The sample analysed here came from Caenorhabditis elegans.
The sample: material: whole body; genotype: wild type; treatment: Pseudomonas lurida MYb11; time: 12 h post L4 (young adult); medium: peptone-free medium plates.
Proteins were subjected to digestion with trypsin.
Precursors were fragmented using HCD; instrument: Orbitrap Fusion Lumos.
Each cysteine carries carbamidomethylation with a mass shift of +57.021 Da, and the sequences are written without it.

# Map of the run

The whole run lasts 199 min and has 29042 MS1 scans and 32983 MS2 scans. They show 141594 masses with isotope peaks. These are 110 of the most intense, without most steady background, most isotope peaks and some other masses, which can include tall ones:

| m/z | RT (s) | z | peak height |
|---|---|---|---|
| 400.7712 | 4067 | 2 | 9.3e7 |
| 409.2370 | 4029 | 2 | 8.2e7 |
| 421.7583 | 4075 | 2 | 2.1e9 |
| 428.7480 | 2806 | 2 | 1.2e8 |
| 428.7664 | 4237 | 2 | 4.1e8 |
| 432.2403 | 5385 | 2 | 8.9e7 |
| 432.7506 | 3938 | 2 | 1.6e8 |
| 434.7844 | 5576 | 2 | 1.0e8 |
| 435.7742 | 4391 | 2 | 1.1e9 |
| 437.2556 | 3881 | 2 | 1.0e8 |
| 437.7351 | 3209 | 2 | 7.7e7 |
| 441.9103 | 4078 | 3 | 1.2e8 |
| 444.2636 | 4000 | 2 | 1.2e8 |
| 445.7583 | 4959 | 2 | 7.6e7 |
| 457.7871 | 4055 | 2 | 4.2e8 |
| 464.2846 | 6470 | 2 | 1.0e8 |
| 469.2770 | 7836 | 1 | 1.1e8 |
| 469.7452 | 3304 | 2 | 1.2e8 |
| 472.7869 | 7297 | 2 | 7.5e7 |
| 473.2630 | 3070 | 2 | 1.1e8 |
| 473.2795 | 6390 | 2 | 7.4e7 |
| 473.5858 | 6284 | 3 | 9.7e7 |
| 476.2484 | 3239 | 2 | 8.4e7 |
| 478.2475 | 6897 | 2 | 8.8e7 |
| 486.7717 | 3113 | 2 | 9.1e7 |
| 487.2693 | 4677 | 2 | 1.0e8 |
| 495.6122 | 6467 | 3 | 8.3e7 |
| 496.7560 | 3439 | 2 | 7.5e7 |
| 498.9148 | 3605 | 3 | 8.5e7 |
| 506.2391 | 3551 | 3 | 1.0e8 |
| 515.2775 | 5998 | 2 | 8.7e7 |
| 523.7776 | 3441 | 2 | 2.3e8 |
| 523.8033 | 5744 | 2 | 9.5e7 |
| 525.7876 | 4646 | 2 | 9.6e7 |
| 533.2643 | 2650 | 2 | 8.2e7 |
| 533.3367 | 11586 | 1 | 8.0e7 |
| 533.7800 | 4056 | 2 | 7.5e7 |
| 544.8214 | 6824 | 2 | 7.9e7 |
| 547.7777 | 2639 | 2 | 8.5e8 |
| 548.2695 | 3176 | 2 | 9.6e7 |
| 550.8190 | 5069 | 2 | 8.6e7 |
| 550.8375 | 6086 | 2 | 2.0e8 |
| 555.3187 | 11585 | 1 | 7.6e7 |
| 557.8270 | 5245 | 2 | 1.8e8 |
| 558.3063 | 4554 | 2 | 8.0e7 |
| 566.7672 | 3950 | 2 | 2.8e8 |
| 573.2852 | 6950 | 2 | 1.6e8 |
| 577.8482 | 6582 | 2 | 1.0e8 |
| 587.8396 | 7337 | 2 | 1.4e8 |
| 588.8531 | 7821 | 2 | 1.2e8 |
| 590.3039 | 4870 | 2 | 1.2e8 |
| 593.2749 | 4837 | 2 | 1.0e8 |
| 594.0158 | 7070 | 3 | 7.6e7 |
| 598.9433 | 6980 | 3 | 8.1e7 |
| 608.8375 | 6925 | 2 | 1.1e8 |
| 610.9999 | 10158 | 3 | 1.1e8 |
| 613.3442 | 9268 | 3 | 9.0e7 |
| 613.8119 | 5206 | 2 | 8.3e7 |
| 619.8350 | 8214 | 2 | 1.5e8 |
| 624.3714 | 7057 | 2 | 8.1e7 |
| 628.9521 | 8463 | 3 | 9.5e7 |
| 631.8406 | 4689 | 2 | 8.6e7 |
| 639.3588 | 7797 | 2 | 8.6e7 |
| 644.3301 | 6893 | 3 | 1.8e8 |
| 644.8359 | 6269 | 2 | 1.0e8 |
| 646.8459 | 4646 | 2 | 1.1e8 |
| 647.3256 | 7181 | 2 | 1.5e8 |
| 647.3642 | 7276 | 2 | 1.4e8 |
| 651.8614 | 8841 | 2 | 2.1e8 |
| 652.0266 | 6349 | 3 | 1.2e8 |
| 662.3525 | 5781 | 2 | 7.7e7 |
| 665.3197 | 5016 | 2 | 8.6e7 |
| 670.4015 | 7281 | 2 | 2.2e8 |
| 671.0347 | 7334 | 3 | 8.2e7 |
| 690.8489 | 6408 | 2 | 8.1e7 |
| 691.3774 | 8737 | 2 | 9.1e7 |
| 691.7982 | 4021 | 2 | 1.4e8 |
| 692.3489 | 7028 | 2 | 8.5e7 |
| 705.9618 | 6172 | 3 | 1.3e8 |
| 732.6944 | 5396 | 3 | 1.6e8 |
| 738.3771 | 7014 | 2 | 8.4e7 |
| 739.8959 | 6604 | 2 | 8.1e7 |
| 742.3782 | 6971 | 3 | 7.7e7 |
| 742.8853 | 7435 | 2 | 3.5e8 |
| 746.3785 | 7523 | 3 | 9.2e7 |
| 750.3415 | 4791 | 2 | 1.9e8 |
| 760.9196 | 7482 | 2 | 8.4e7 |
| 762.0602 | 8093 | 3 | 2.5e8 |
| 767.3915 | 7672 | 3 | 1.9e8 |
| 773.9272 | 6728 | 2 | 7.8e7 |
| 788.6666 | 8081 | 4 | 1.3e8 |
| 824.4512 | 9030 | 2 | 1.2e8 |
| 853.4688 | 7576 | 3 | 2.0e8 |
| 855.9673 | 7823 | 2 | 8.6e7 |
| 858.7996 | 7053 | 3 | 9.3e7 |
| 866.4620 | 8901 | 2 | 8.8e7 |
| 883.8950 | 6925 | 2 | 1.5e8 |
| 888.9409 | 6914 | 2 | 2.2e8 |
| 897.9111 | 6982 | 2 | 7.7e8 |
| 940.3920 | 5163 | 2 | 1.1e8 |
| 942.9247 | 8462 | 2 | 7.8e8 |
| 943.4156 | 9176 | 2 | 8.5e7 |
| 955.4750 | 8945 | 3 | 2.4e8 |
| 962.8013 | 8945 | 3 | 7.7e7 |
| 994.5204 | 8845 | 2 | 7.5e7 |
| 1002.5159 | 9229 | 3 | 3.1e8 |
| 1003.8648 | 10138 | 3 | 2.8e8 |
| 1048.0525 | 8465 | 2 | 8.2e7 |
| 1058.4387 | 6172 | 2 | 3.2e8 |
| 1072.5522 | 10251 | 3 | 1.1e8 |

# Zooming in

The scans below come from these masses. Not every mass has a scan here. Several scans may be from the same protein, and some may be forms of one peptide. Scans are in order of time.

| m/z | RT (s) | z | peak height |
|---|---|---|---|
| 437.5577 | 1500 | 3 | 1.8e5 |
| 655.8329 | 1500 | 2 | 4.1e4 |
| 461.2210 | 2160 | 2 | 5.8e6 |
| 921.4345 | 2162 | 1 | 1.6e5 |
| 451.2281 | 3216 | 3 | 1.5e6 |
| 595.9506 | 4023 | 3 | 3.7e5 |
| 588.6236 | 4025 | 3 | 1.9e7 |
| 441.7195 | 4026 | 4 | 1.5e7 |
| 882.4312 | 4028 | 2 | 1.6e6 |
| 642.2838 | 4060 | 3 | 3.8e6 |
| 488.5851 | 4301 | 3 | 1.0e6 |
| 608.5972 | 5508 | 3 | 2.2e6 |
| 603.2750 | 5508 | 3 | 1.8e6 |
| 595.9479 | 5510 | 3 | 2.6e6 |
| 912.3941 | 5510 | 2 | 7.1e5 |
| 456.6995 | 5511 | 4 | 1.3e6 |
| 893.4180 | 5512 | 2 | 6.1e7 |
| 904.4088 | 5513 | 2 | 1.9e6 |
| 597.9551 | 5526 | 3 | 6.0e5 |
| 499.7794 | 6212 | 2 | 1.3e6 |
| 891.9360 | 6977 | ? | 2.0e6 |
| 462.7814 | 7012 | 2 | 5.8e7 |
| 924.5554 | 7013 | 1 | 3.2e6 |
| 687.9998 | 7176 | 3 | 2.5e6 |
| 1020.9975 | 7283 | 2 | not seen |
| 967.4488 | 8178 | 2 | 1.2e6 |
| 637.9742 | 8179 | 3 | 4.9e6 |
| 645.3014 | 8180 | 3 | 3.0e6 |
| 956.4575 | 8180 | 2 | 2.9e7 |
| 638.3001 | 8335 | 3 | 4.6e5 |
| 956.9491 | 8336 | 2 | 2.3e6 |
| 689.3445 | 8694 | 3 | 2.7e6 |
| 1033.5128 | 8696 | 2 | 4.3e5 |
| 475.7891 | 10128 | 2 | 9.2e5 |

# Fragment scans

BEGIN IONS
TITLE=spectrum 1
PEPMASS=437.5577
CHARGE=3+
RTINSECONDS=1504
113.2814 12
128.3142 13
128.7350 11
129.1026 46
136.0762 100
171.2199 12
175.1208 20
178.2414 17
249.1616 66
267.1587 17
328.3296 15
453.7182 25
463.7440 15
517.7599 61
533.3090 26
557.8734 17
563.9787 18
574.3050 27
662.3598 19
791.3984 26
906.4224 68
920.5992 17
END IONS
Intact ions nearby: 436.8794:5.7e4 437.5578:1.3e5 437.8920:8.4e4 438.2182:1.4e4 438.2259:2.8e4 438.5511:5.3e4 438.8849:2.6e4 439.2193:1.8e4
Top candidate: YLKDEETKER
Est. probability: 99%
Labelled peaks:
- 136.08: Imm-Y
- 175.12: y1
- 249.16: a2
- 267.16: y4++
- 453.72: y7++
- 517.76: y8++
- 533.31: y4
- 574.31: y9++
- 662.36: y5
- 791.40: y6
- 906.42: y7

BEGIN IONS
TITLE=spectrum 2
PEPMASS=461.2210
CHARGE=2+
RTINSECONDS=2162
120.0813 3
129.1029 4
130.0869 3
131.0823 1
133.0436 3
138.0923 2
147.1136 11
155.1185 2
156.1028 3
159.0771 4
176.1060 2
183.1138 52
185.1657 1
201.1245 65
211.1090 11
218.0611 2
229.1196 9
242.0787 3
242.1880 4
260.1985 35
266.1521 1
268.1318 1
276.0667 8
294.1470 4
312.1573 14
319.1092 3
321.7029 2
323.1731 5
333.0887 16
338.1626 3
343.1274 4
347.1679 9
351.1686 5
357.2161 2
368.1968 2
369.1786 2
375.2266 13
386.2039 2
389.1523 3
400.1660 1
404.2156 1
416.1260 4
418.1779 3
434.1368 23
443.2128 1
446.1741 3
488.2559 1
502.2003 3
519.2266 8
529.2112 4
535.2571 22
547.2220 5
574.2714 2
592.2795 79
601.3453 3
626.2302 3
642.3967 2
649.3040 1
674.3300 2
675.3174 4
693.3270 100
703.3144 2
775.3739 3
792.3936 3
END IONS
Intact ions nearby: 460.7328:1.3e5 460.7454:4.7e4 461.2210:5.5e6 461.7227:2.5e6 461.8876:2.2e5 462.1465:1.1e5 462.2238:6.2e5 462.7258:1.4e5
Top candidate: EVTGCDLK
Est. probability: 99%
Labelled peaks:
- 129.10: y1-H2O
- 130.09: y1-NH3
- 131.08: int. TG-CO
- 133.04: Imm-C(cam)
- 147.11: y1
- 159.08: int. TG
- 201.12: a2
- 211.11: b2-H2O
- 218.06: int. GC
- 229.12: b2
- 242.19: y2-H2O
- 260.20: y2
- 268.13: y4++
- 276.07: int. CD
- 312.16: b3-H2O
- 319.11: int. TGC
- 333.09: int. GCD
- 338.16: y6-H2O++
- 347.17: y6++
- 357.22: y3-H2O
- 369.18: b4-H2O
- 375.23: y3
- 389.15: int. CDL
- 418.18: int. VTGC
- 434.14: int. TGCD
- 446.17: int. GCDL
- 519.23: a5
- 529.21: b5-H2O
- 535.26: y4
- 547.22: b5
- 574.27: y5-H2O
- 592.28: y5
- 675.32: y6-H2O
- 693.33: y6
- 775.37: y7-NH3
- 792.39: y7

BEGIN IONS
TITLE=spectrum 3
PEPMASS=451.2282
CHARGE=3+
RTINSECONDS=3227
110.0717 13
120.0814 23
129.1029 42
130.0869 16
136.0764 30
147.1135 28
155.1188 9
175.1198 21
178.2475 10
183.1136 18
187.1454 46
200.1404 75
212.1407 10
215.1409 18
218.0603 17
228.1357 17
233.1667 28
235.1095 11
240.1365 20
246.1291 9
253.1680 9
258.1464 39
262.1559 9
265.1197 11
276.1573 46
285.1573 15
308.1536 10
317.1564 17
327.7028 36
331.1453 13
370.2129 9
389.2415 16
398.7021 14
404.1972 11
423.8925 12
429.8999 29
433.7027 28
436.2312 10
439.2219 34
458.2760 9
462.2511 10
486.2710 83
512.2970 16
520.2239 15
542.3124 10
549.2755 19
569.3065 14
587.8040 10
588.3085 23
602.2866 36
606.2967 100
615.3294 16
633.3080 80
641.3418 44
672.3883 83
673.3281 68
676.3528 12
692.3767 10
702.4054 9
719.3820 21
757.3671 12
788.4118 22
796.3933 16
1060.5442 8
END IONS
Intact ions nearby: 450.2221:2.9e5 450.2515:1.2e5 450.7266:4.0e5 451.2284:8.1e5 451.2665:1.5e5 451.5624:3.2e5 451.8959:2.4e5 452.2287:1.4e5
Top candidate: IRSEM[Oxidation]IGCIEK
Est. probability: 99%
Labelled peaks:
- 129.10: y1-H2O
- 130.09: y1-NH3
- 147.11: y1
- 253.17: b2-NH3
- 258.15: y2-H2O
- 276.16: y2
- 308.15: b5-H2O++
- 317.16: b5++
- 331.15: int. IGC
- 389.24: y3
- 429.90: precursor-CH4SO+++
- 458.28: a4
- 486.27: b4
- 520.22: int. RSEM[Oxidation]
- 549.28: y4
- 569.31: b5-CH4SO
- 606.30: y5
- 633.31: b5
- 719.38: y6

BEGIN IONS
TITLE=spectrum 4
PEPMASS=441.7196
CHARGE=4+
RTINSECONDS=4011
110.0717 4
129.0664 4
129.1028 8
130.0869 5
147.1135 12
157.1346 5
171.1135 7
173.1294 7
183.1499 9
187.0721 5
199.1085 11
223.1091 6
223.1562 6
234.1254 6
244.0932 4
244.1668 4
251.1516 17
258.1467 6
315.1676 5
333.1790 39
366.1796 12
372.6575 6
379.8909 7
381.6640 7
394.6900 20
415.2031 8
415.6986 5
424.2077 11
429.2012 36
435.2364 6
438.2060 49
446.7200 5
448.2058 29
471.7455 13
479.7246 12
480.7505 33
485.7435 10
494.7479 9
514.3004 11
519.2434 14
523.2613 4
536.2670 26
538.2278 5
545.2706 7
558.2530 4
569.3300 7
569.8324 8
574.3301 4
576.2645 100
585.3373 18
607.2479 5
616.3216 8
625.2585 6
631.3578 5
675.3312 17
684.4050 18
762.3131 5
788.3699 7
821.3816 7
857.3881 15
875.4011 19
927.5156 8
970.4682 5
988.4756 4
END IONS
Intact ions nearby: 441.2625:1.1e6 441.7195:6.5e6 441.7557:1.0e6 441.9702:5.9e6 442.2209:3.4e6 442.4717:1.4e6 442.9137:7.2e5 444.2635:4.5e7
Top candidate: LHDLHGDSITVGADGEK
Est. probability: 99%
Labelled peaks:
- 110.07: Imm-H
- 129.07: int. GA
- 129.10: y1-H2O
- 130.09: y1-NH3
- 147.11: y1
- 187.07: int. AD
- 223.16: a2
- 244.09: int. GAD
- 251.15: b2
- 258.15: y2-H2O
- 315.17: y3-H2O
- 333.18: y3
- 366.18: b3
- 394.69: b7++
- 438.21: b8++
- 448.21: y4
- 485.74: b9-H2O++
- 494.75: b9++
- 519.24: y5
- 536.27: b10-H2O++
- 545.27: b10++
- 558.25: y6-H2O
- 576.26: y6
- 616.32: b5
- 675.33: y7
- 788.37: b7
- 857.39: b8-H2O
- 875.40: b8
- 970.47: b9-H2O

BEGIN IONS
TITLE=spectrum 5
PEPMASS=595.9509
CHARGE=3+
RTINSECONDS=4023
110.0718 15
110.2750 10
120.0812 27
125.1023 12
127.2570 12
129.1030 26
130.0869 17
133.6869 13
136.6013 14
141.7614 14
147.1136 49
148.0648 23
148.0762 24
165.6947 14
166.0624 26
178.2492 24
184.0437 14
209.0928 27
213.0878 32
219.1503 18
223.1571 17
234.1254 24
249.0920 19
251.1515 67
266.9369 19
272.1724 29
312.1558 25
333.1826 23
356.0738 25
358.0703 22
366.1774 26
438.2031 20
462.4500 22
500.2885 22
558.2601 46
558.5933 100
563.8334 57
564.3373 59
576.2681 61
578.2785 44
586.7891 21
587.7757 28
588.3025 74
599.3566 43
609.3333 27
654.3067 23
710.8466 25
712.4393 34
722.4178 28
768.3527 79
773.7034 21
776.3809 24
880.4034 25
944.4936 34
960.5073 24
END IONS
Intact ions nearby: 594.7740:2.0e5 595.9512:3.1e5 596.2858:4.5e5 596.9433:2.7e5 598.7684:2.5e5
Top candidate: LHDLHGDSITVGADGEK with a sodium ion in place of a proton (+21.982 Da) (unlocalised)
Est. probability: 40%
Labelled peaks:
- 110.07: Imm-H
- 129.10: y1-H2O
- 130.09: y1-NH3
- 147.11: y1
- 223.16: a2
- 251.15: b2
- 333.18: y3
- 366.18: b3
- 558.26: y6-H2O
- 576.27: y6
- 654.31: y13++
- 710.85: y14++
- 768.35: y15++
- 776.38: y8

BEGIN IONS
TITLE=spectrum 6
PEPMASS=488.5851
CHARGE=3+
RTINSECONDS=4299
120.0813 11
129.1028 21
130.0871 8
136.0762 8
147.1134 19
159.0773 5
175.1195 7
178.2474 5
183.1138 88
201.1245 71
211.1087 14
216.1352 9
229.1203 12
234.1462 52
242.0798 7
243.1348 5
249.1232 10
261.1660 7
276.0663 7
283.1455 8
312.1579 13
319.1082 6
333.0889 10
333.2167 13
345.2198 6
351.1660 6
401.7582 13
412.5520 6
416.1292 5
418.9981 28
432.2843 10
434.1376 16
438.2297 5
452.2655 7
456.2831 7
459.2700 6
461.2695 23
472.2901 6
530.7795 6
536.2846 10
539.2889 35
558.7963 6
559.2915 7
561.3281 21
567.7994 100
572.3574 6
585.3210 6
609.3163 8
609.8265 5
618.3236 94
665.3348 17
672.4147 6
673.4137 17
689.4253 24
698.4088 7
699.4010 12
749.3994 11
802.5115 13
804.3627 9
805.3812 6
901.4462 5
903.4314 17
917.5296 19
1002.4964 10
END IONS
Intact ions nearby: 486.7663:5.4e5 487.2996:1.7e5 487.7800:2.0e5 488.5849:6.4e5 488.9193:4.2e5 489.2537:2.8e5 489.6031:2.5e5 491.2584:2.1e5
Compared with scan 2, the neutral mass is about 542.31 Da heavier. The peaks in common include scan 2's b2 and y1. Moved by the same mass, divided by the ion's charge: that scan's y2 to 802.51 (y7 here), y3 to 917.53 (y8 here), y4++ to 539.29 (y9++ here), y6++ to 618.32 (y11++ here).
Top candidate: EVTGCDLKEVVSK
Est. probability: 99%
Labelled peaks:
- 129.10: y1-H2O
- 130.09: y1-NH3
- 147.11: y1
- 159.08: int. TG
- 201.12: a2
- 211.11: b2-H2O
- 216.14: y2-H2O
- 229.12: b2
- 234.15: y2
- 276.07: int. CD
- 312.16: b3-H2O
- 319.11: int. TGC
- 333.09: int. GCD
- 333.22: y3
- 345.22: y6++
- 401.76: y7++
- 412.55: y11+++
- 432.28: y4
- 434.14: int. TGCD
- 456.28: int. KEVV
- 459.27: y8++
- 530.78: y9-NH3++
- 539.29: y9++
- 558.80: y10-H2O++
- 559.29: y10-NH3++
- 561.33: y5
- 567.80: y10++
- 609.32: y11-H2O++
- 618.32: y11++
- 689.43: y6
- 802.51: y7
- 903.43: b8
- 917.53: y8

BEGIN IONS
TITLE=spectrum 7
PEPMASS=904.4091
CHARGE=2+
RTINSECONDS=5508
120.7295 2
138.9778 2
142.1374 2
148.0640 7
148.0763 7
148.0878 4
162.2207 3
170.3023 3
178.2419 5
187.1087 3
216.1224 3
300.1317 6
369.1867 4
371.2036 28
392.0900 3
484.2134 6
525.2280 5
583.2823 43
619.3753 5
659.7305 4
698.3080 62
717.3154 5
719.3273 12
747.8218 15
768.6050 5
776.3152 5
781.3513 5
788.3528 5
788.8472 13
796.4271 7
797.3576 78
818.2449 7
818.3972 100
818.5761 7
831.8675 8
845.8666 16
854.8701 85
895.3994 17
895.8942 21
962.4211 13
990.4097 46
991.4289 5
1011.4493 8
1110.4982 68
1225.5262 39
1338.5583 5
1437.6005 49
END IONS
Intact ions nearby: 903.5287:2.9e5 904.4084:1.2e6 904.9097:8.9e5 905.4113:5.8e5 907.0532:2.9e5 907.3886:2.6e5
Top candidate: no confident match

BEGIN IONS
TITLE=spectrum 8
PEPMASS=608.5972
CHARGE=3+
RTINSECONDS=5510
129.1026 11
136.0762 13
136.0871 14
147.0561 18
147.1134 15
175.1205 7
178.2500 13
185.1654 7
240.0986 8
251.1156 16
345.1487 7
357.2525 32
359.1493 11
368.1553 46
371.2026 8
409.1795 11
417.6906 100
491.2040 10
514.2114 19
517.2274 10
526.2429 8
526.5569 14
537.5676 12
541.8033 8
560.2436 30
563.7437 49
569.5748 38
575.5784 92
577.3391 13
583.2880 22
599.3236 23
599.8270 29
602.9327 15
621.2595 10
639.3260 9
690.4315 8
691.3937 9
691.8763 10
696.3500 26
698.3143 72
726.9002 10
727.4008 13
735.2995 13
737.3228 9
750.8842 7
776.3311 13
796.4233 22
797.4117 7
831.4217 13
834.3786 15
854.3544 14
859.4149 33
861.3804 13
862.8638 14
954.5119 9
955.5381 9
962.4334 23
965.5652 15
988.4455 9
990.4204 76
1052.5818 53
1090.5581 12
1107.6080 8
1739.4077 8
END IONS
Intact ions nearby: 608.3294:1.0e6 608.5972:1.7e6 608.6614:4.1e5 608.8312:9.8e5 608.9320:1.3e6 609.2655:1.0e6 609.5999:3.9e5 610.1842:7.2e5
Top candidate: VDRPDDYEPPVQQEV plus a calcium ion in place of two protons (+37.947 Da), site not determined
Est. probability: 90%
Labelled peaks:
- 136.08: Imm-Y
- 371.20: b3
- 575.58: y14+++
- 583.29: b5
- 602.93: precursor-NH3+++
- 698.31: b6
- 737.32: y6
- 834.38: y7
- 854.35: y14-NH3++
- 861.38: b7
- 862.86: y14++
- 962.43: a8
- 990.42: b8

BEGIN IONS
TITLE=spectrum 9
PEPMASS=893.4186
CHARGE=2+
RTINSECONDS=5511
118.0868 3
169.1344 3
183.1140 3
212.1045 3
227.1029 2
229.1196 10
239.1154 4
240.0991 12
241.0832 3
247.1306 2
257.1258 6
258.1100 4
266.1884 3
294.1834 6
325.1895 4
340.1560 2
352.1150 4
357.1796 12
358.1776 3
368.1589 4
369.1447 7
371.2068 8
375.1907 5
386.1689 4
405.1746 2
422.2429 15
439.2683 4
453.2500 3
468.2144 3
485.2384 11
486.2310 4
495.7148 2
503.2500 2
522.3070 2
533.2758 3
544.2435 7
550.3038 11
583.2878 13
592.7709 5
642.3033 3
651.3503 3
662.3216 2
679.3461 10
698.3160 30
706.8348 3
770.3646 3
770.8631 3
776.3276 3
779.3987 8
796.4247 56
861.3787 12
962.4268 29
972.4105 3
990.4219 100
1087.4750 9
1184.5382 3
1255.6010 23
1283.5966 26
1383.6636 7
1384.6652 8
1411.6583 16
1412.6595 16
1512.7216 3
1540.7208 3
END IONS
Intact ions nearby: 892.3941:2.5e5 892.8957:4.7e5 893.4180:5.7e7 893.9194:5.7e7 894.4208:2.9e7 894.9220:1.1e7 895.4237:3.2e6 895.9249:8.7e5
Against scan 8, this peptide measures about 37.95 Da lighter. Shared peaks include that scan's b3, b5, b6, b7 and b8. Moved by the same mass: scan 8's y7 to 796.42.
Top candidate: VDRPDDYEPPVQQEV
Est. probability: 99%
Labelled peaks:
- 118.09: y1
- 227.10: int. EP
- 229.12: y2-H2O
- 240.10: int. QE-H2O
- 247.13: y2
- 257.13: int. QQ
- 258.11: int. QE
- 294.18: int. PPV
- 325.19: int. PVQ
- 357.18: y3-H2O
- 368.16: int. QQE-H2O
- 371.21: b3
- 375.19: y3
- 386.17: int. QQE
- 422.24: int. PPVQ
- 453.25: int. PVQQ
- 485.24: y4-H2O
- 495.71: b8++
- 503.25: y4
- 544.24: b9++
- 550.30: int. PPVQQ
- 583.29: b5
- 592.77: b10++
- 642.30: b11++
- 679.35: int. PPVQQE
- 698.32: b6
- 770.36: b13++
- 770.86: b13++ isotope
- 779.40: y7-NH3
- 796.42: y7
- 861.38: b7
- 962.43: a8
- 972.41: b8-H2O
- 990.42: b8
- 1087.48: b9
- 1184.54: b10
- 1255.60: a11
- 1283.60: b11
- 1383.66: a12
- 1384.67: a12 isotope
- 1411.66: b12
- 1412.66: b12 isotope

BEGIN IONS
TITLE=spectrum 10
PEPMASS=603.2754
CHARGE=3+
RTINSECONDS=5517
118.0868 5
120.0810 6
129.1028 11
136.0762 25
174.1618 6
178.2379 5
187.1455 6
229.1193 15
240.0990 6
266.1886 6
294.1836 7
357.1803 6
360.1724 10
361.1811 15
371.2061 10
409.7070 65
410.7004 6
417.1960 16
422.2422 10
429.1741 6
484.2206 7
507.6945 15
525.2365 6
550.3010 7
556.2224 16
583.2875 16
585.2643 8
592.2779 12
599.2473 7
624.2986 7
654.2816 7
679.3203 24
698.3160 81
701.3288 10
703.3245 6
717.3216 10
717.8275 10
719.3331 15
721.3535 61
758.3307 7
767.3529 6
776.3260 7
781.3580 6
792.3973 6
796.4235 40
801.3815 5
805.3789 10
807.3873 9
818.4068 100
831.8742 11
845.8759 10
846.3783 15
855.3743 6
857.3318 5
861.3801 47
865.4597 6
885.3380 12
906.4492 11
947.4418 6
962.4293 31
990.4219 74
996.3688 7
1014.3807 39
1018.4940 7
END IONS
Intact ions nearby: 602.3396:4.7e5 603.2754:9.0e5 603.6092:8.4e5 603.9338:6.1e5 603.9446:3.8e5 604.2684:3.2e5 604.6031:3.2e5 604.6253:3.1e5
Top candidate: no peptide assigned

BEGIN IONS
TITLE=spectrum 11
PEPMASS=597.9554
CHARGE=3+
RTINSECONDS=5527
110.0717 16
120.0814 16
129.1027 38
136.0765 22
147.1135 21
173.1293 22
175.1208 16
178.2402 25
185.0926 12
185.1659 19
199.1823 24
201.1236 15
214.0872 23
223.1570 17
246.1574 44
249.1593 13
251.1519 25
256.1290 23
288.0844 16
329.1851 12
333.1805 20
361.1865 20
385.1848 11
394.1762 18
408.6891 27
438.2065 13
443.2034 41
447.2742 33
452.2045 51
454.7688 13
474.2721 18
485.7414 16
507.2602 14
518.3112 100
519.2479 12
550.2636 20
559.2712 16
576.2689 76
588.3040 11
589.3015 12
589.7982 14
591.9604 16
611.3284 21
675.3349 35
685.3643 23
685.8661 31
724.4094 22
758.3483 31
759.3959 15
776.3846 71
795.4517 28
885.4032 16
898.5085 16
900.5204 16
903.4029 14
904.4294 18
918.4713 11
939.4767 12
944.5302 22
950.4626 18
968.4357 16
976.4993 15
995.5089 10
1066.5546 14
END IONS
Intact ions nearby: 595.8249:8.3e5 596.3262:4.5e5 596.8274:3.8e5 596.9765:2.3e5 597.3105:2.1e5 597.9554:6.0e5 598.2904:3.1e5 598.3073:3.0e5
Compared with scan 4, the neutral mass is about 28.00 Da heavier. The peaks in common include that scan's y1, y3, y5, y6 and y7. Shifted by that mass, divided by the ion's charge: that scan's b3 to 394.18, b7++ to 408.69, b8 to 903.40, b8++ to 452.20, b10++ to 559.27.
Top candidate: [Formyl]-LHDLHGDSITVGADGEK
Est. probability: 70%
Labelled peaks:
- 110.07: Imm-H
- 129.10: y1-H2O
- 147.11: y1
- 251.15: a2
- 329.19: int. TVGA
- 333.18: y3
- 394.18: b3
- 408.69: b7++
- 443.20: b8-H2O++
- 452.20: b8++
- 507.26: b4
- 519.25: y5
- 550.26: b10-H2O++
- 559.27: b10++
- 576.27: y6
- 591.96: precursor-H2O+++
- 675.33: y7
- 776.38: y8
- 885.40: b8-H2O
- 903.40: b8
- 976.50: y10

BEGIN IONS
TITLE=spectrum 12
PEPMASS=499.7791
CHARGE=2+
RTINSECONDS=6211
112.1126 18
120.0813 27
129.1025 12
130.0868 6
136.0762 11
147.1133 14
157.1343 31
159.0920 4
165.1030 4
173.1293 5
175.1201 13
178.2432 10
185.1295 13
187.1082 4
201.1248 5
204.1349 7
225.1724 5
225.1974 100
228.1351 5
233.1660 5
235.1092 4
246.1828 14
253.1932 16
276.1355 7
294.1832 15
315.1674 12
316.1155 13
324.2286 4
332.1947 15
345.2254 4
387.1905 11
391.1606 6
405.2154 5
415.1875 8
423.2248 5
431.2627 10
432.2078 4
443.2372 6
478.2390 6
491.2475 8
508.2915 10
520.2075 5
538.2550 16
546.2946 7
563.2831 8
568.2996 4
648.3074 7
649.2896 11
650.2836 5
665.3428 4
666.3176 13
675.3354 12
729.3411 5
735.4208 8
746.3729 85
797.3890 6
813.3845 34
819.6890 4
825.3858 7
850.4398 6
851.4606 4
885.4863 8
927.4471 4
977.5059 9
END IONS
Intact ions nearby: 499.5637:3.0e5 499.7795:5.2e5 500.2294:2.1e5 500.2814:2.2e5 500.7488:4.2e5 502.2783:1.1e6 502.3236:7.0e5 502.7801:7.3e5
Top candidate: [Delta:H(2)C(2)]-LIAEDVQGK
Est. probability: 60%
Labelled peaks:
- 112.11: a1
- 129.10: y1-H2O
- 130.09: y1-NH3
- 147.11: y1
- 157.13: int. IA-CO
- 185.13: int. IA
- 187.11: y2-NH3
- 204.13: y2
- 225.20: a2
- 228.14: int. VQ
- 253.19: b2
- 315.17: y3-NH3
- 316.12: int. AED
- 324.23: b3
- 332.19: y3
- 415.19: int. AEDV
- 431.26: y4
- 546.29: y5
- 568.30: b5
- 675.34: y6
- 729.34: y7-NH3
- 746.37: y7

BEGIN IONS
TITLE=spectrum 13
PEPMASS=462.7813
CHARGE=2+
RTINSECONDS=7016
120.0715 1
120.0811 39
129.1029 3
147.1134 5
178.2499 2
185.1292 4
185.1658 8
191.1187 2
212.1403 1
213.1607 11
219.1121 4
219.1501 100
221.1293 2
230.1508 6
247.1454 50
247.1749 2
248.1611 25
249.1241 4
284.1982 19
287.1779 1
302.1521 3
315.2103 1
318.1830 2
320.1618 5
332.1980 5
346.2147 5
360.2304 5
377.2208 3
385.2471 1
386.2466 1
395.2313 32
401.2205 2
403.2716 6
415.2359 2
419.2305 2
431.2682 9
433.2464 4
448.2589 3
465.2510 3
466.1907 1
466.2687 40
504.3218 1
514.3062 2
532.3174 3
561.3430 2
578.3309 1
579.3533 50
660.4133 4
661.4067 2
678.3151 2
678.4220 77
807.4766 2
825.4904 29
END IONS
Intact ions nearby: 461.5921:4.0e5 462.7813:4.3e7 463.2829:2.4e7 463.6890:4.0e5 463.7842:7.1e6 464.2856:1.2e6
Top candidate: VFVIAFTK
Est. probability: 99%
Labelled peaks:
- 120.08: Imm-F
- 129.10: y1-H2O
- 147.11: y1
- 185.13: int. IA
- 185.17: int. VI-CO
- 191.12: int. AF-CO
- 213.16: int. VI
- 219.11: int. AF
- 219.15: a2
- 221.13: int. FT-CO
- 230.15: y2-H2O
- 247.15: b2
- 248.16: y2
- 249.12: int. FT
- 284.20: int. VIA
- 302.15: int. AFT-H2O
- 320.16: int. AFT
- 332.20: int. IAF
- 346.21: b3
- 360.23: int. FVI
- 377.22: y3-H2O
- 395.23: y3
- 431.27: int. FVIA
- 433.25: int. IAFT
- 448.26: y4-H2O
- 466.27: y4
- 561.34: y5-H2O
- 579.35: y5
- 660.41: y6-H2O
- 678.42: y6
- 807.48: y7-H2O
- 825.49: y7

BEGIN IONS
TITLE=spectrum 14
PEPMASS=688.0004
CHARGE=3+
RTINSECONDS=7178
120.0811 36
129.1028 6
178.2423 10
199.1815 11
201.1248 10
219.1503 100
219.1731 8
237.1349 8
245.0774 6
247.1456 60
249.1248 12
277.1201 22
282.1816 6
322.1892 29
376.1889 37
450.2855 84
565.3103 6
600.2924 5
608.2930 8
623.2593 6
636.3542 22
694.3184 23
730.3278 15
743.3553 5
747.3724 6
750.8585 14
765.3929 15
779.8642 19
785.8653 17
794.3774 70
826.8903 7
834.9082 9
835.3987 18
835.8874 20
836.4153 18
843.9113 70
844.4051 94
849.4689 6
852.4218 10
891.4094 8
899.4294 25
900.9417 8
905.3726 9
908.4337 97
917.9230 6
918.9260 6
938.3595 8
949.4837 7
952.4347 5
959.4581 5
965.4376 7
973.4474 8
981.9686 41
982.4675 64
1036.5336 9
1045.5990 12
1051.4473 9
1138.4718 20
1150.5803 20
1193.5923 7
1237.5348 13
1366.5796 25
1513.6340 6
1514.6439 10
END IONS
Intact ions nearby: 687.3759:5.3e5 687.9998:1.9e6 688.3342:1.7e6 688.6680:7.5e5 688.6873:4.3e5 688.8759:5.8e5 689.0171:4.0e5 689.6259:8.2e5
Top candidate: VFEVSLGDLNNSEADFRK plus a sodium ion in place of a proton (+21.982 Da), site not determined
Est. probability: 90%
Labelled peaks:
- 120.08: Imm-F
- 129.10: y1-H2O
- 201.12: int. SL
- 219.15: a2
- 247.15: b2
- 249.12: int. FE-CO
- 277.12: int. FE
- 376.19: b3
- 450.29: y3
- 565.31: y4
- 636.35: y5
- 694.32: y12++
- 750.86: y13++
- 765.39: y6
- 785.87: y14-NH3++
- 794.38: y14++
- 834.91: y15-H2O++
- 835.40: y7-NH3
- 843.91: y15++
- 852.42: y7
- 899.43: y16-H2O++
- 908.43: y16++
- 973.45: y17-NH3++
- 981.97: y17++
- 982.47: y17++ isotope
- 1193.59: y10

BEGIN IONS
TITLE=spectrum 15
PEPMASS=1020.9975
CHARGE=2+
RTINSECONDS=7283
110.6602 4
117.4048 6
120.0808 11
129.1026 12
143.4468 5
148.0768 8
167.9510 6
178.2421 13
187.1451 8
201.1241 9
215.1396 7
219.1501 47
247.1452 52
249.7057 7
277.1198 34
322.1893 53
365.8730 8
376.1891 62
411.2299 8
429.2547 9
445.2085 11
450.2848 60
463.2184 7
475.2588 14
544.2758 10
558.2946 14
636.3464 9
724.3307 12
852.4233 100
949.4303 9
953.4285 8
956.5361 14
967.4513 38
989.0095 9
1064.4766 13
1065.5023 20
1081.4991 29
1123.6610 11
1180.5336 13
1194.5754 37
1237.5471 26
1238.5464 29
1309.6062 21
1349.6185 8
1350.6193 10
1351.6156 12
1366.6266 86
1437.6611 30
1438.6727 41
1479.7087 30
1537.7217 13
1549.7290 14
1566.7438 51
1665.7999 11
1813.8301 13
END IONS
Relative to scan 14, the neutral mass is about 21.00 Da lighter. Recurring here: scan 14's b2, b3, y3, y5 and y7.
Top candidate: VFEVSLGDLNN[Deamidated]SEADFRK
Est. probability: 98%
Labelled peaks:
- 120.08: Imm-F
- 129.10: y1-H2O
- 201.12: int. SL
- 219.15: a2
- 247.15: b2
- 277.12: int. FE
- 376.19: b3
- 450.28: y3
- 463.22: int. FEVS
- 475.26: b4
- 544.28: b5-H2O
- 636.35: y5
- 852.42: y7
- 949.43: y8-H2O
- 967.45: y8
- 1064.48: y9-NH3
- 1081.50: y9
- 1194.58: y10
- 1309.61: y11
- 1349.62: y12-NH3
- 1350.62: y12-NH3 isotope
- 1351.62: y12-NH3 2nd isotope
- 1366.63: y12
- 1479.71: y13
- 1549.73: y14-NH3
- 1566.74: y14
- 1665.80: y15

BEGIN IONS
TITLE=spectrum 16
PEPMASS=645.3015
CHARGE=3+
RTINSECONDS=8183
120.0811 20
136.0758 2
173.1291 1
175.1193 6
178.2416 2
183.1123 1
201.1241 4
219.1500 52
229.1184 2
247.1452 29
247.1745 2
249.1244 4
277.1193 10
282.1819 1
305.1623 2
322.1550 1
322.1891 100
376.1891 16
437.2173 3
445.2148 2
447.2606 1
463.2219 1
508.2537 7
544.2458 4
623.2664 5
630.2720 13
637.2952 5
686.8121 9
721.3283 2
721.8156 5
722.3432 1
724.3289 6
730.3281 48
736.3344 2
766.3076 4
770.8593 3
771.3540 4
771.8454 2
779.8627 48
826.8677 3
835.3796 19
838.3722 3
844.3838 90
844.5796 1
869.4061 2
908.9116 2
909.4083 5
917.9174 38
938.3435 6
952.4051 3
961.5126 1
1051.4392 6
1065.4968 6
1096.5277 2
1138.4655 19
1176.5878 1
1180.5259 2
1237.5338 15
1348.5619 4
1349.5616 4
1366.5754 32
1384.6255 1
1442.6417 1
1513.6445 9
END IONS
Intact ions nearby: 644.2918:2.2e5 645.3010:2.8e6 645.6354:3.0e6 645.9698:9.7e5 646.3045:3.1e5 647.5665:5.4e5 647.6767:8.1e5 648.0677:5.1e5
Against scan 14, this peptide measures about 128.10 Da lighter. Shared peaks include scan 14's b2 and b3. Moved by the same mass: scan 14's y3 to 322.19 (y2 here), y4 to 437.22 (y3 here), y5 to 508.25 (y4 here), y6 to 637.30 (y5 here), y7 to 724.33 (y6 here).
Top candidate: VFEVSLGDLNNSEADFR and a sodium ion in place of a proton (+21.982 Da), position not fixed by the fragments
Est. probability: 90%
Labelled peaks:
- 120.08: Imm-F
- 173.13: int. SL-CO
- 175.12: y1
- 183.11: int. SL-H2O
- 201.12: int. SL
- 219.15: a2
- 229.12: int. EV
- 247.15: b2
- 249.12: int. FE-CO
- 277.12: int. FE
- 305.16: y2-NH3
- 322.19: y2
- 376.19: b3
- 437.22: y3
- 463.22: int. FEVS
- 508.25: y4
- 630.27: y11++
- 637.30: y5
- 686.81: y12++
- 721.33: y13-H2O++
- 721.82: y13-NH3++
- 724.33: y6
- 730.33: y13++
- 770.86: y14-H2O++
- 771.35: y14-NH3++
- 779.86: y14++
- 835.38: y15-H2O++
- 838.37: y7
- 844.38: y15++
- 869.41: b8
- 908.91: y16-H2O++
- 909.41: y16-NH3++
- 917.92: y16++
- 1065.50: y9
- 1096.53: b10

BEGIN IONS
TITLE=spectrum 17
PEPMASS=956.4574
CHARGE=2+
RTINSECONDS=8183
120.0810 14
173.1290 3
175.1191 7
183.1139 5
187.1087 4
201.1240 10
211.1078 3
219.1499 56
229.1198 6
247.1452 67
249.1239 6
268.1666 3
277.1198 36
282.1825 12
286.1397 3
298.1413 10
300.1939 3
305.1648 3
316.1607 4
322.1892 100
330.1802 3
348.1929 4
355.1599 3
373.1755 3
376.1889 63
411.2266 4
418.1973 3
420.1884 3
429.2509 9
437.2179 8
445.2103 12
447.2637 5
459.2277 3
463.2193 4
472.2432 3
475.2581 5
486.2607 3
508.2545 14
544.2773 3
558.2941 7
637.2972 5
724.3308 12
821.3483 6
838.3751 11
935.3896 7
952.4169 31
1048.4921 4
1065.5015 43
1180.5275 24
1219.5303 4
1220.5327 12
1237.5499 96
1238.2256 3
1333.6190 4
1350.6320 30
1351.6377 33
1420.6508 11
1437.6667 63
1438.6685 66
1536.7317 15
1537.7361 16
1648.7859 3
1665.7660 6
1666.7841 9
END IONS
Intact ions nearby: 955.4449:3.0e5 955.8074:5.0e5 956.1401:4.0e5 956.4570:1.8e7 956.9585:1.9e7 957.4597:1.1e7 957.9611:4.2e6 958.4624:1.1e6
Relative to scan 16, the neutral mass is about 21.98 Da lighter. Shared peaks include that scan's y1, y2, y3, y4, y5, y6, y7 and y9.
Top candidate: VFEVSLGDLNNSEADFR
Est. probability: 99%
Labelled peaks:
- 120.08: Imm-F
- 173.13: int. SL-CO
- 175.12: y1
- 183.11: int. SL-H2O
- 187.11: int. VS
- 201.12: int. SL
- 211.11: int. EV-H2O
- 219.15: a2
- 229.12: int. EV
- 247.15: b2
- 249.12: int. FE-CO
- 277.12: int. FE
- 282.18: int. VSL-H2O
- 286.14: int. LGD
- 300.19: int. VSL
- 305.16: y2-NH3
- 322.19: y2
- 348.19: a3
- 373.18: int. SLGD
- 376.19: b3
- 420.19: y3-NH3
- 437.22: y3
- 447.26: a4
- 463.22: int. FEVS
- 475.26: b4
- 508.25: y4
- 544.28: b5-H2O
- 637.30: y5
- 724.33: y6
- 821.35: y7-NH3
- 838.38: y7
- 935.39: y8-NH3
- 952.42: y8
- 1065.50: y9
- 1180.53: y10
- 1219.53: y11-H2O
- 1220.53: y11-NH3
- 1237.55: y11
- 1333.62: y12-NH3
- 1350.63: y12
- 1351.64: y12 isotope
- 1420.65: y13-NH3
- 1437.67: y13
- 1438.67: y13 isotope
- 1536.73: y14
- 1537.74: y14 isotope
- 1665.77: y15

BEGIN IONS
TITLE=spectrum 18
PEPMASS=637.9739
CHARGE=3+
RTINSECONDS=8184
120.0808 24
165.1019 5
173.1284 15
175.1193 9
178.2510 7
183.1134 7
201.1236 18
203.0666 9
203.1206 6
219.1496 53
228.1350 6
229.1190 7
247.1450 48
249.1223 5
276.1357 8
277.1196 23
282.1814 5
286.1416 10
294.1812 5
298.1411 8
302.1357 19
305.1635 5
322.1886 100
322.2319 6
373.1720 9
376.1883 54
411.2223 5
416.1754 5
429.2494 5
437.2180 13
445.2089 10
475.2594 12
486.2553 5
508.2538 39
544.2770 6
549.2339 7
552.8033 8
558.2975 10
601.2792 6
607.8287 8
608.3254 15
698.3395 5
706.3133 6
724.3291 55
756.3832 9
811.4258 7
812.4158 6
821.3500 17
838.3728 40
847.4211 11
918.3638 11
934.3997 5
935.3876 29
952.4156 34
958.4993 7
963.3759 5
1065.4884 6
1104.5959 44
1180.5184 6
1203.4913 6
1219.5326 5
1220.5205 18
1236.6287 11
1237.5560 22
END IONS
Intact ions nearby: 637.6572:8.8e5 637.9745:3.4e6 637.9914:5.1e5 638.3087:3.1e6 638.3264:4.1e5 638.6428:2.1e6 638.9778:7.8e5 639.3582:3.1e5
The same neutral mass as scan 17, at another charge and at about the same time. The peaks in common include that scan's y2, y3, y4, y6, y7, y8, y10 and y11.
Top candidate: VFEVSLGDLNNSEADFR
Est. probability: 99%
Labelled peaks:
- 120.08: Imm-F
- 173.13: int. SL-CO
- 175.12: y1
- 183.11: int. SL-H2O
- 201.12: int. SL
- 219.15: a2
- 228.14: int. LN
- 229.12: int. EV
- 247.15: b2
- 249.12: int. FE-CO
- 277.12: int. FE
- 286.14: int. LGD
- 305.16: y2-NH3
- 322.19: y2
- 373.17: int. SLGD
- 376.19: b3
- 437.22: y3
- 475.26: b4
- 508.25: y4
- 544.28: b5-H2O
- 706.31: y6-H2O
- 724.33: y6
- 821.35: y7-NH3
- 838.37: y7
- 847.42: b8
- 934.40: y8-H2O
- 935.39: y8-NH3
- 952.42: y8
- 1180.52: y10
- 1219.53: y11-H2O
- 1220.52: y11-NH3
- 1237.56: y11

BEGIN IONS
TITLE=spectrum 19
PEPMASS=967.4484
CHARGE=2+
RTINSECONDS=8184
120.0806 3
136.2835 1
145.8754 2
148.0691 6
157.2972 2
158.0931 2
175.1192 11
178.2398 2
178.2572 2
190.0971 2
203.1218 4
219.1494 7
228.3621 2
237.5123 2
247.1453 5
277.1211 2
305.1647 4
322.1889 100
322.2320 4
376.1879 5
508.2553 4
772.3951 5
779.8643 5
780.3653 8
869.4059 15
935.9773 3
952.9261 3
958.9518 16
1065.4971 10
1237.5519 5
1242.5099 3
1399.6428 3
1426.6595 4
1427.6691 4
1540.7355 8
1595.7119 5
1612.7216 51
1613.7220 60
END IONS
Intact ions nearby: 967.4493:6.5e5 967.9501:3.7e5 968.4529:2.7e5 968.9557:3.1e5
Top candidate: VFEVSLGDLNNSEADFR with a sodium ion in place of a proton (+21.982 Da) (unlocalised)
Est. probability: 40%
Labelled peaks:
- 120.08: Imm-F
- 158.09: y1-NH3
- 175.12: y1
- 219.15: a2
- 247.15: b2
- 277.12: int. FE
- 305.16: y2-NH3
- 322.19: y2
- 376.19: b3
- 508.26: y4
- 779.86: y14++
- 780.37: y14++ isotope
- 869.41: b8
- 958.95: precursor-NH3++
- 1065.50: y9
- 1242.51: y11-NH3
- 1426.66: b13
- 1427.67: b13 isotope
- 1612.72: b15
- 1613.72: b15 isotope

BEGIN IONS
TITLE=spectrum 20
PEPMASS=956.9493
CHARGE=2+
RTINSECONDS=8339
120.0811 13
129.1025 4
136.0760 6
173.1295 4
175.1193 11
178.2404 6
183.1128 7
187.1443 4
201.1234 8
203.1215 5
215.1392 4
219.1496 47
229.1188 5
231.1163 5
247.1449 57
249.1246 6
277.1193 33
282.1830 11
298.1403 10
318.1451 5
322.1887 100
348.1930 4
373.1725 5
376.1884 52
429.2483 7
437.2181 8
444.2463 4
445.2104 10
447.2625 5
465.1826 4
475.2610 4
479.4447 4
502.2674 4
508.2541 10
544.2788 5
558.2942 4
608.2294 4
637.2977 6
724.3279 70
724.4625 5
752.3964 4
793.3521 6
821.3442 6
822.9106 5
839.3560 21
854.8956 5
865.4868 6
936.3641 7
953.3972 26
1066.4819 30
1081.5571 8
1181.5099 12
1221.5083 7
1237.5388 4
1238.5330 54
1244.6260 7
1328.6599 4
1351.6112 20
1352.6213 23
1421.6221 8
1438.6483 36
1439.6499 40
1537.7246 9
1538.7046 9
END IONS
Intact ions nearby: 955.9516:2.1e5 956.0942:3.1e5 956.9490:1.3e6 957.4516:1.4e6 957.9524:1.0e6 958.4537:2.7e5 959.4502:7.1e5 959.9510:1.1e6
Relative to scan 17, the neutral mass is about 0.98 Da heavier. Recurring here: that scan's b3, b4, y1, y2, y3, y4, y5 and y6. Shifted by that mass: that scan's y7 to 839.36, y8 to 953.40, y9 to 1066.48, y10 to 1181.51, y11 to 1238.53.
Top candidate: VFEVSLGDLNN[Deamidated]SEADFR
Est. probability: 99%
Labelled peaks:
- 120.08: Imm-F
- 173.13: int. SL-CO
- 175.12: y1
- 183.11: int. SL-H2O
- 201.12: int. SL
- 219.15: a2
- 229.12: int. EV
- 247.14: b2
- 249.12: int. FE-CO
- 277.12: int. FE
- 322.19: y2
- 348.19: a3
- 373.17: int. SLGD
- 376.19: b3
- 437.22: y3
- 447.26: a4
- 475.26: b4
- 508.25: y4
- 544.28: b5-H2O
- 637.30: y5
- 724.33: y6
- 821.34: y7-H2O
- 839.36: y7
- 936.36: y8-NH3
- 953.40: y8
- 1066.48: y9
- 1181.51: y10
- 1221.51: y11-NH3
- 1238.53: y11
- 1351.61: y12
- 1352.62: y12 isotope
- 1421.62: y13-NH3
- 1438.65: y13
- 1439.65: y13 isotope
- 1537.72: y14

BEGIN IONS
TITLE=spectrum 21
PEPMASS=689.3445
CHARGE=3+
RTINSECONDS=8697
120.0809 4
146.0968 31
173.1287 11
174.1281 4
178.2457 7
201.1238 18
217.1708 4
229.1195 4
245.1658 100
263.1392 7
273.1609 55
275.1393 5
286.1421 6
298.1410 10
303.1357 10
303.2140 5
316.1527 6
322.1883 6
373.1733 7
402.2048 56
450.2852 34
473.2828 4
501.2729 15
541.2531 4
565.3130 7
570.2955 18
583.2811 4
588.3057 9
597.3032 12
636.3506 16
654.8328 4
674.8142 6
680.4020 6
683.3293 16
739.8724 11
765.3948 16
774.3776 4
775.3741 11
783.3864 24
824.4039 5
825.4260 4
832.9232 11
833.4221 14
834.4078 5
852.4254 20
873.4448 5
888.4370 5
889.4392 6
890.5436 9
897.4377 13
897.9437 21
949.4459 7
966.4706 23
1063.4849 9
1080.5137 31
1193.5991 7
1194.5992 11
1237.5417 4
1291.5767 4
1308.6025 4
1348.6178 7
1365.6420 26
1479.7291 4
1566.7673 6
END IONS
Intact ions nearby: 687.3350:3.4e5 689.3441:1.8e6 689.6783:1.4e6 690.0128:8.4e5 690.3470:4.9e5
Against scan 14, the neutral mass is about 4.03 Da heavier. The peaks in common include that scan's y3, y4, y5, y6, y7 and y10.
Top candidate: [Delta:H(2)C(2)]-VFEVSLGDLNNSEADFRK
Est. probability: 90%
Labelled peaks:
- 120.08: Imm-F
- 173.13: int. SL-CO
- 201.12: int. SL
- 229.12: int. EV
- 245.17: a2
- 273.16: b2
- 286.14: int. LGD
- 298.14: int. EVS-H2O
- 303.21: y2
- 316.15: int. EVS
- 373.17: int. SLGD
- 402.20: b3
- 450.29: y3
- 501.27: b4
- 565.31: y4
- 570.30: b5-H2O
- 588.31: b5
- 597.30: y10++
- 636.35: y5
- 674.81: y12-NH3++
- 683.33: y12++
- 739.87: y13++
- 765.39: y6
- 774.38: y14-H2O++
- 783.39: y14++
- 824.40: y15-NH3++
- 832.92: y15++
- 833.42: y15++ isotope
- 834.41: y7-H2O
- 852.43: y7
- 873.44: b8
- 888.44: y16-H2O++
- 897.44: y16++
- 897.94: y16++ isotope
- 949.45: y8-NH3
- 966.47: y8
- 1063.48: y9-NH3
- 1080.51: y9
- 1193.60: y10
- 1194.60: y10 isotope
- 1348.62: y12-NH3
- 1365.64: y12

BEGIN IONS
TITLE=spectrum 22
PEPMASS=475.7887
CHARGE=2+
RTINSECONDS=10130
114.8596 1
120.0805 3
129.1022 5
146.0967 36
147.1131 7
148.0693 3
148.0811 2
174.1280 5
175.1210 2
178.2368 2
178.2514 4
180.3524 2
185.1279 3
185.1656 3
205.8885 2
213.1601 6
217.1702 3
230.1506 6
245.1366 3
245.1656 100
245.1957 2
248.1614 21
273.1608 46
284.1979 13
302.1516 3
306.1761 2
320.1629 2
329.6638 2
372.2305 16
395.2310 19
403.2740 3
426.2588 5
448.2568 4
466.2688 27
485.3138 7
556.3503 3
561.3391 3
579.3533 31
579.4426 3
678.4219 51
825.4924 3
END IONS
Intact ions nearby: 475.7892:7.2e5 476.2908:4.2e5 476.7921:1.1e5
Relative to scan 13, the neutral mass is about 26.01 Da heavier. Recurring here: scan 13's y1, y2, y3, y4, y5, y6 and y7. Moved by the same mass: scan 13's b2 to 273.16, b3 to 372.23.
Top candidate: [Delta:H(2)C(2)]-VFVIAFTK
Est. probability: 85%
Labelled peaks:
- 120.08: Imm-F
- 129.10: y1-H2O
- 147.11: y1
- 185.13: int. IA
- 185.17: int. VI-CO
- 213.16: int. VI
- 230.15: y2-H2O
- 245.17: a2
- 248.16: y2
- 273.16: b2
- 284.20: int. VIA
- 302.15: int. AFT-H2O
- 320.16: int. AFT
- 372.23: b3
- 395.23: y3
- 448.26: y4-H2O
- 466.27: y4
- 485.31: b4
- 556.35: b5
- 561.34: y5-H2O
- 579.35: y5
- 678.42: y6
- 825.49: y7

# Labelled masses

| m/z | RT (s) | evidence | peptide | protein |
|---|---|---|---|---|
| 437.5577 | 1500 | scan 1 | YLKDEETKER | stt-3 |
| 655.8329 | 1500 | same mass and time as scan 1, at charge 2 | YLKDEETKER | stt-3 |
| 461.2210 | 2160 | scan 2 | EVTGCDLK | rps-3A |
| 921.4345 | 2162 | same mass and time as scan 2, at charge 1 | EVTGCDLK | rps-3A |
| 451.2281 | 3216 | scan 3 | IRSEM[Oxidation]IGCIEK | rps-3A |
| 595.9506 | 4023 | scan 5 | LHDLHGDSITVGADGEK, carrying a sodium ion in place of a proton (+21.982 Da) at an undetermined site (only a guess) | rps-3A, if the peptide is right |
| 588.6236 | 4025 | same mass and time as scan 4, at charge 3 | LHDLHGDSITVGADGEK | rps-3A |
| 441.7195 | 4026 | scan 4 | LHDLHGDSITVGADGEK | rps-3A |
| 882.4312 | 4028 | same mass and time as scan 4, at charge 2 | LHDLHGDSITVGADGEK | rps-3A |
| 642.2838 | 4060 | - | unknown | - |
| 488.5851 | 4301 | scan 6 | EVTGCDLKEVVSK | rps-3A |
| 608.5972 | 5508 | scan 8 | VDRPDDYEPPVQQEV plus a calcium ion in place of two protons (+37.947 Da), site not determined | rps-3A |
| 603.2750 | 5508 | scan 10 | unknown | - |
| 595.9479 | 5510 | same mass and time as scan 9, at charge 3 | VDRPDDYEPPVQQEV | rps-3A |
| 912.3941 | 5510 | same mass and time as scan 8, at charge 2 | VDRPDDYEPPVQQEV plus a calcium ion in place of two protons (+37.947 Da), site not determined | rps-3A |
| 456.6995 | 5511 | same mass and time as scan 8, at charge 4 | VDRPDDYEPPVQQEV with a calcium ion in place of two protons (+37.947 Da) (unlocalised) | rps-3A |
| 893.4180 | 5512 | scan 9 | VDRPDDYEPPVQQEV | rps-3A |
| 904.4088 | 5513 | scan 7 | unknown | - |
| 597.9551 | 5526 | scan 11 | [Formyl]-LHDLHGDSITVGADGEK (uncertain) | rps-3A, if the peptide is right |
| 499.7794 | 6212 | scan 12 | [Delta:H(2)C(2)]-LIAEDVQGK (uncertain) | rps-3A, if the peptide is right |
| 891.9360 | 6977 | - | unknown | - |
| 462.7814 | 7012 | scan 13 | VFVIAFTK | rps-3A |
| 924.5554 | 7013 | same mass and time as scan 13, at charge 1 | VFVIAFTK | rps-3A |
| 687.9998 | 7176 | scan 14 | VFEVSLGDLNNSEADFRK with a sodium ion in place of a proton (+21.982 Da) (unlocalised) | rps-3A |
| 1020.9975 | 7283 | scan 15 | VFEVSLGDLNN[Deamidated]SEADFRK | rps-3A |
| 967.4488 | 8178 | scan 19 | VFEVSLGDLNNSEADFR + a sodium ion in place of a proton (+21.982 Da) (site open) (only a guess) | rps-3A, if the peptide is right |
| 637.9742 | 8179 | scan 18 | VFEVSLGDLNNSEADFR | rps-3A |
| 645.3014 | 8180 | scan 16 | VFEVSLGDLNNSEADFR with a sodium ion in place of a proton (+21.982 Da); the site is not settled | rps-3A |
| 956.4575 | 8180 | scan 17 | VFEVSLGDLNNSEADFR | rps-3A |
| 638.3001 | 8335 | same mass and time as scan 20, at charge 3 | VFEVSLGDLNN[Deamidated]SEADFR | rps-3A |
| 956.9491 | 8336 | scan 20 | VFEVSLGDLNN[Deamidated]SEADFR | rps-3A |
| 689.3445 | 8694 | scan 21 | [Delta:H(2)C(2)]-VFEVSLGDLNNSEADFRK | rps-3A |
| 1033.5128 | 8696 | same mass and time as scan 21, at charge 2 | [Delta:H(2)C(2)]-VFEVSLGDLNNSEADFRK | rps-3A |
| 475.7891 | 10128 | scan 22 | [Delta:H(2)C(2)]-VFVIAFTK | rps-3A |

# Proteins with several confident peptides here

- Scans 2, 3, 4, 6, 8, 9, 13, 14, 15, 16, 17, 18, 20, 21 and 22: 8 peptides of Small ribosomal subunit protein eS1 (rps-3A, P48154). These scans cover residues 64-81, 135-142, 162-185 and 226-257 of its 257 residues. Scans 5, 11, 12 and 19 may belong here too.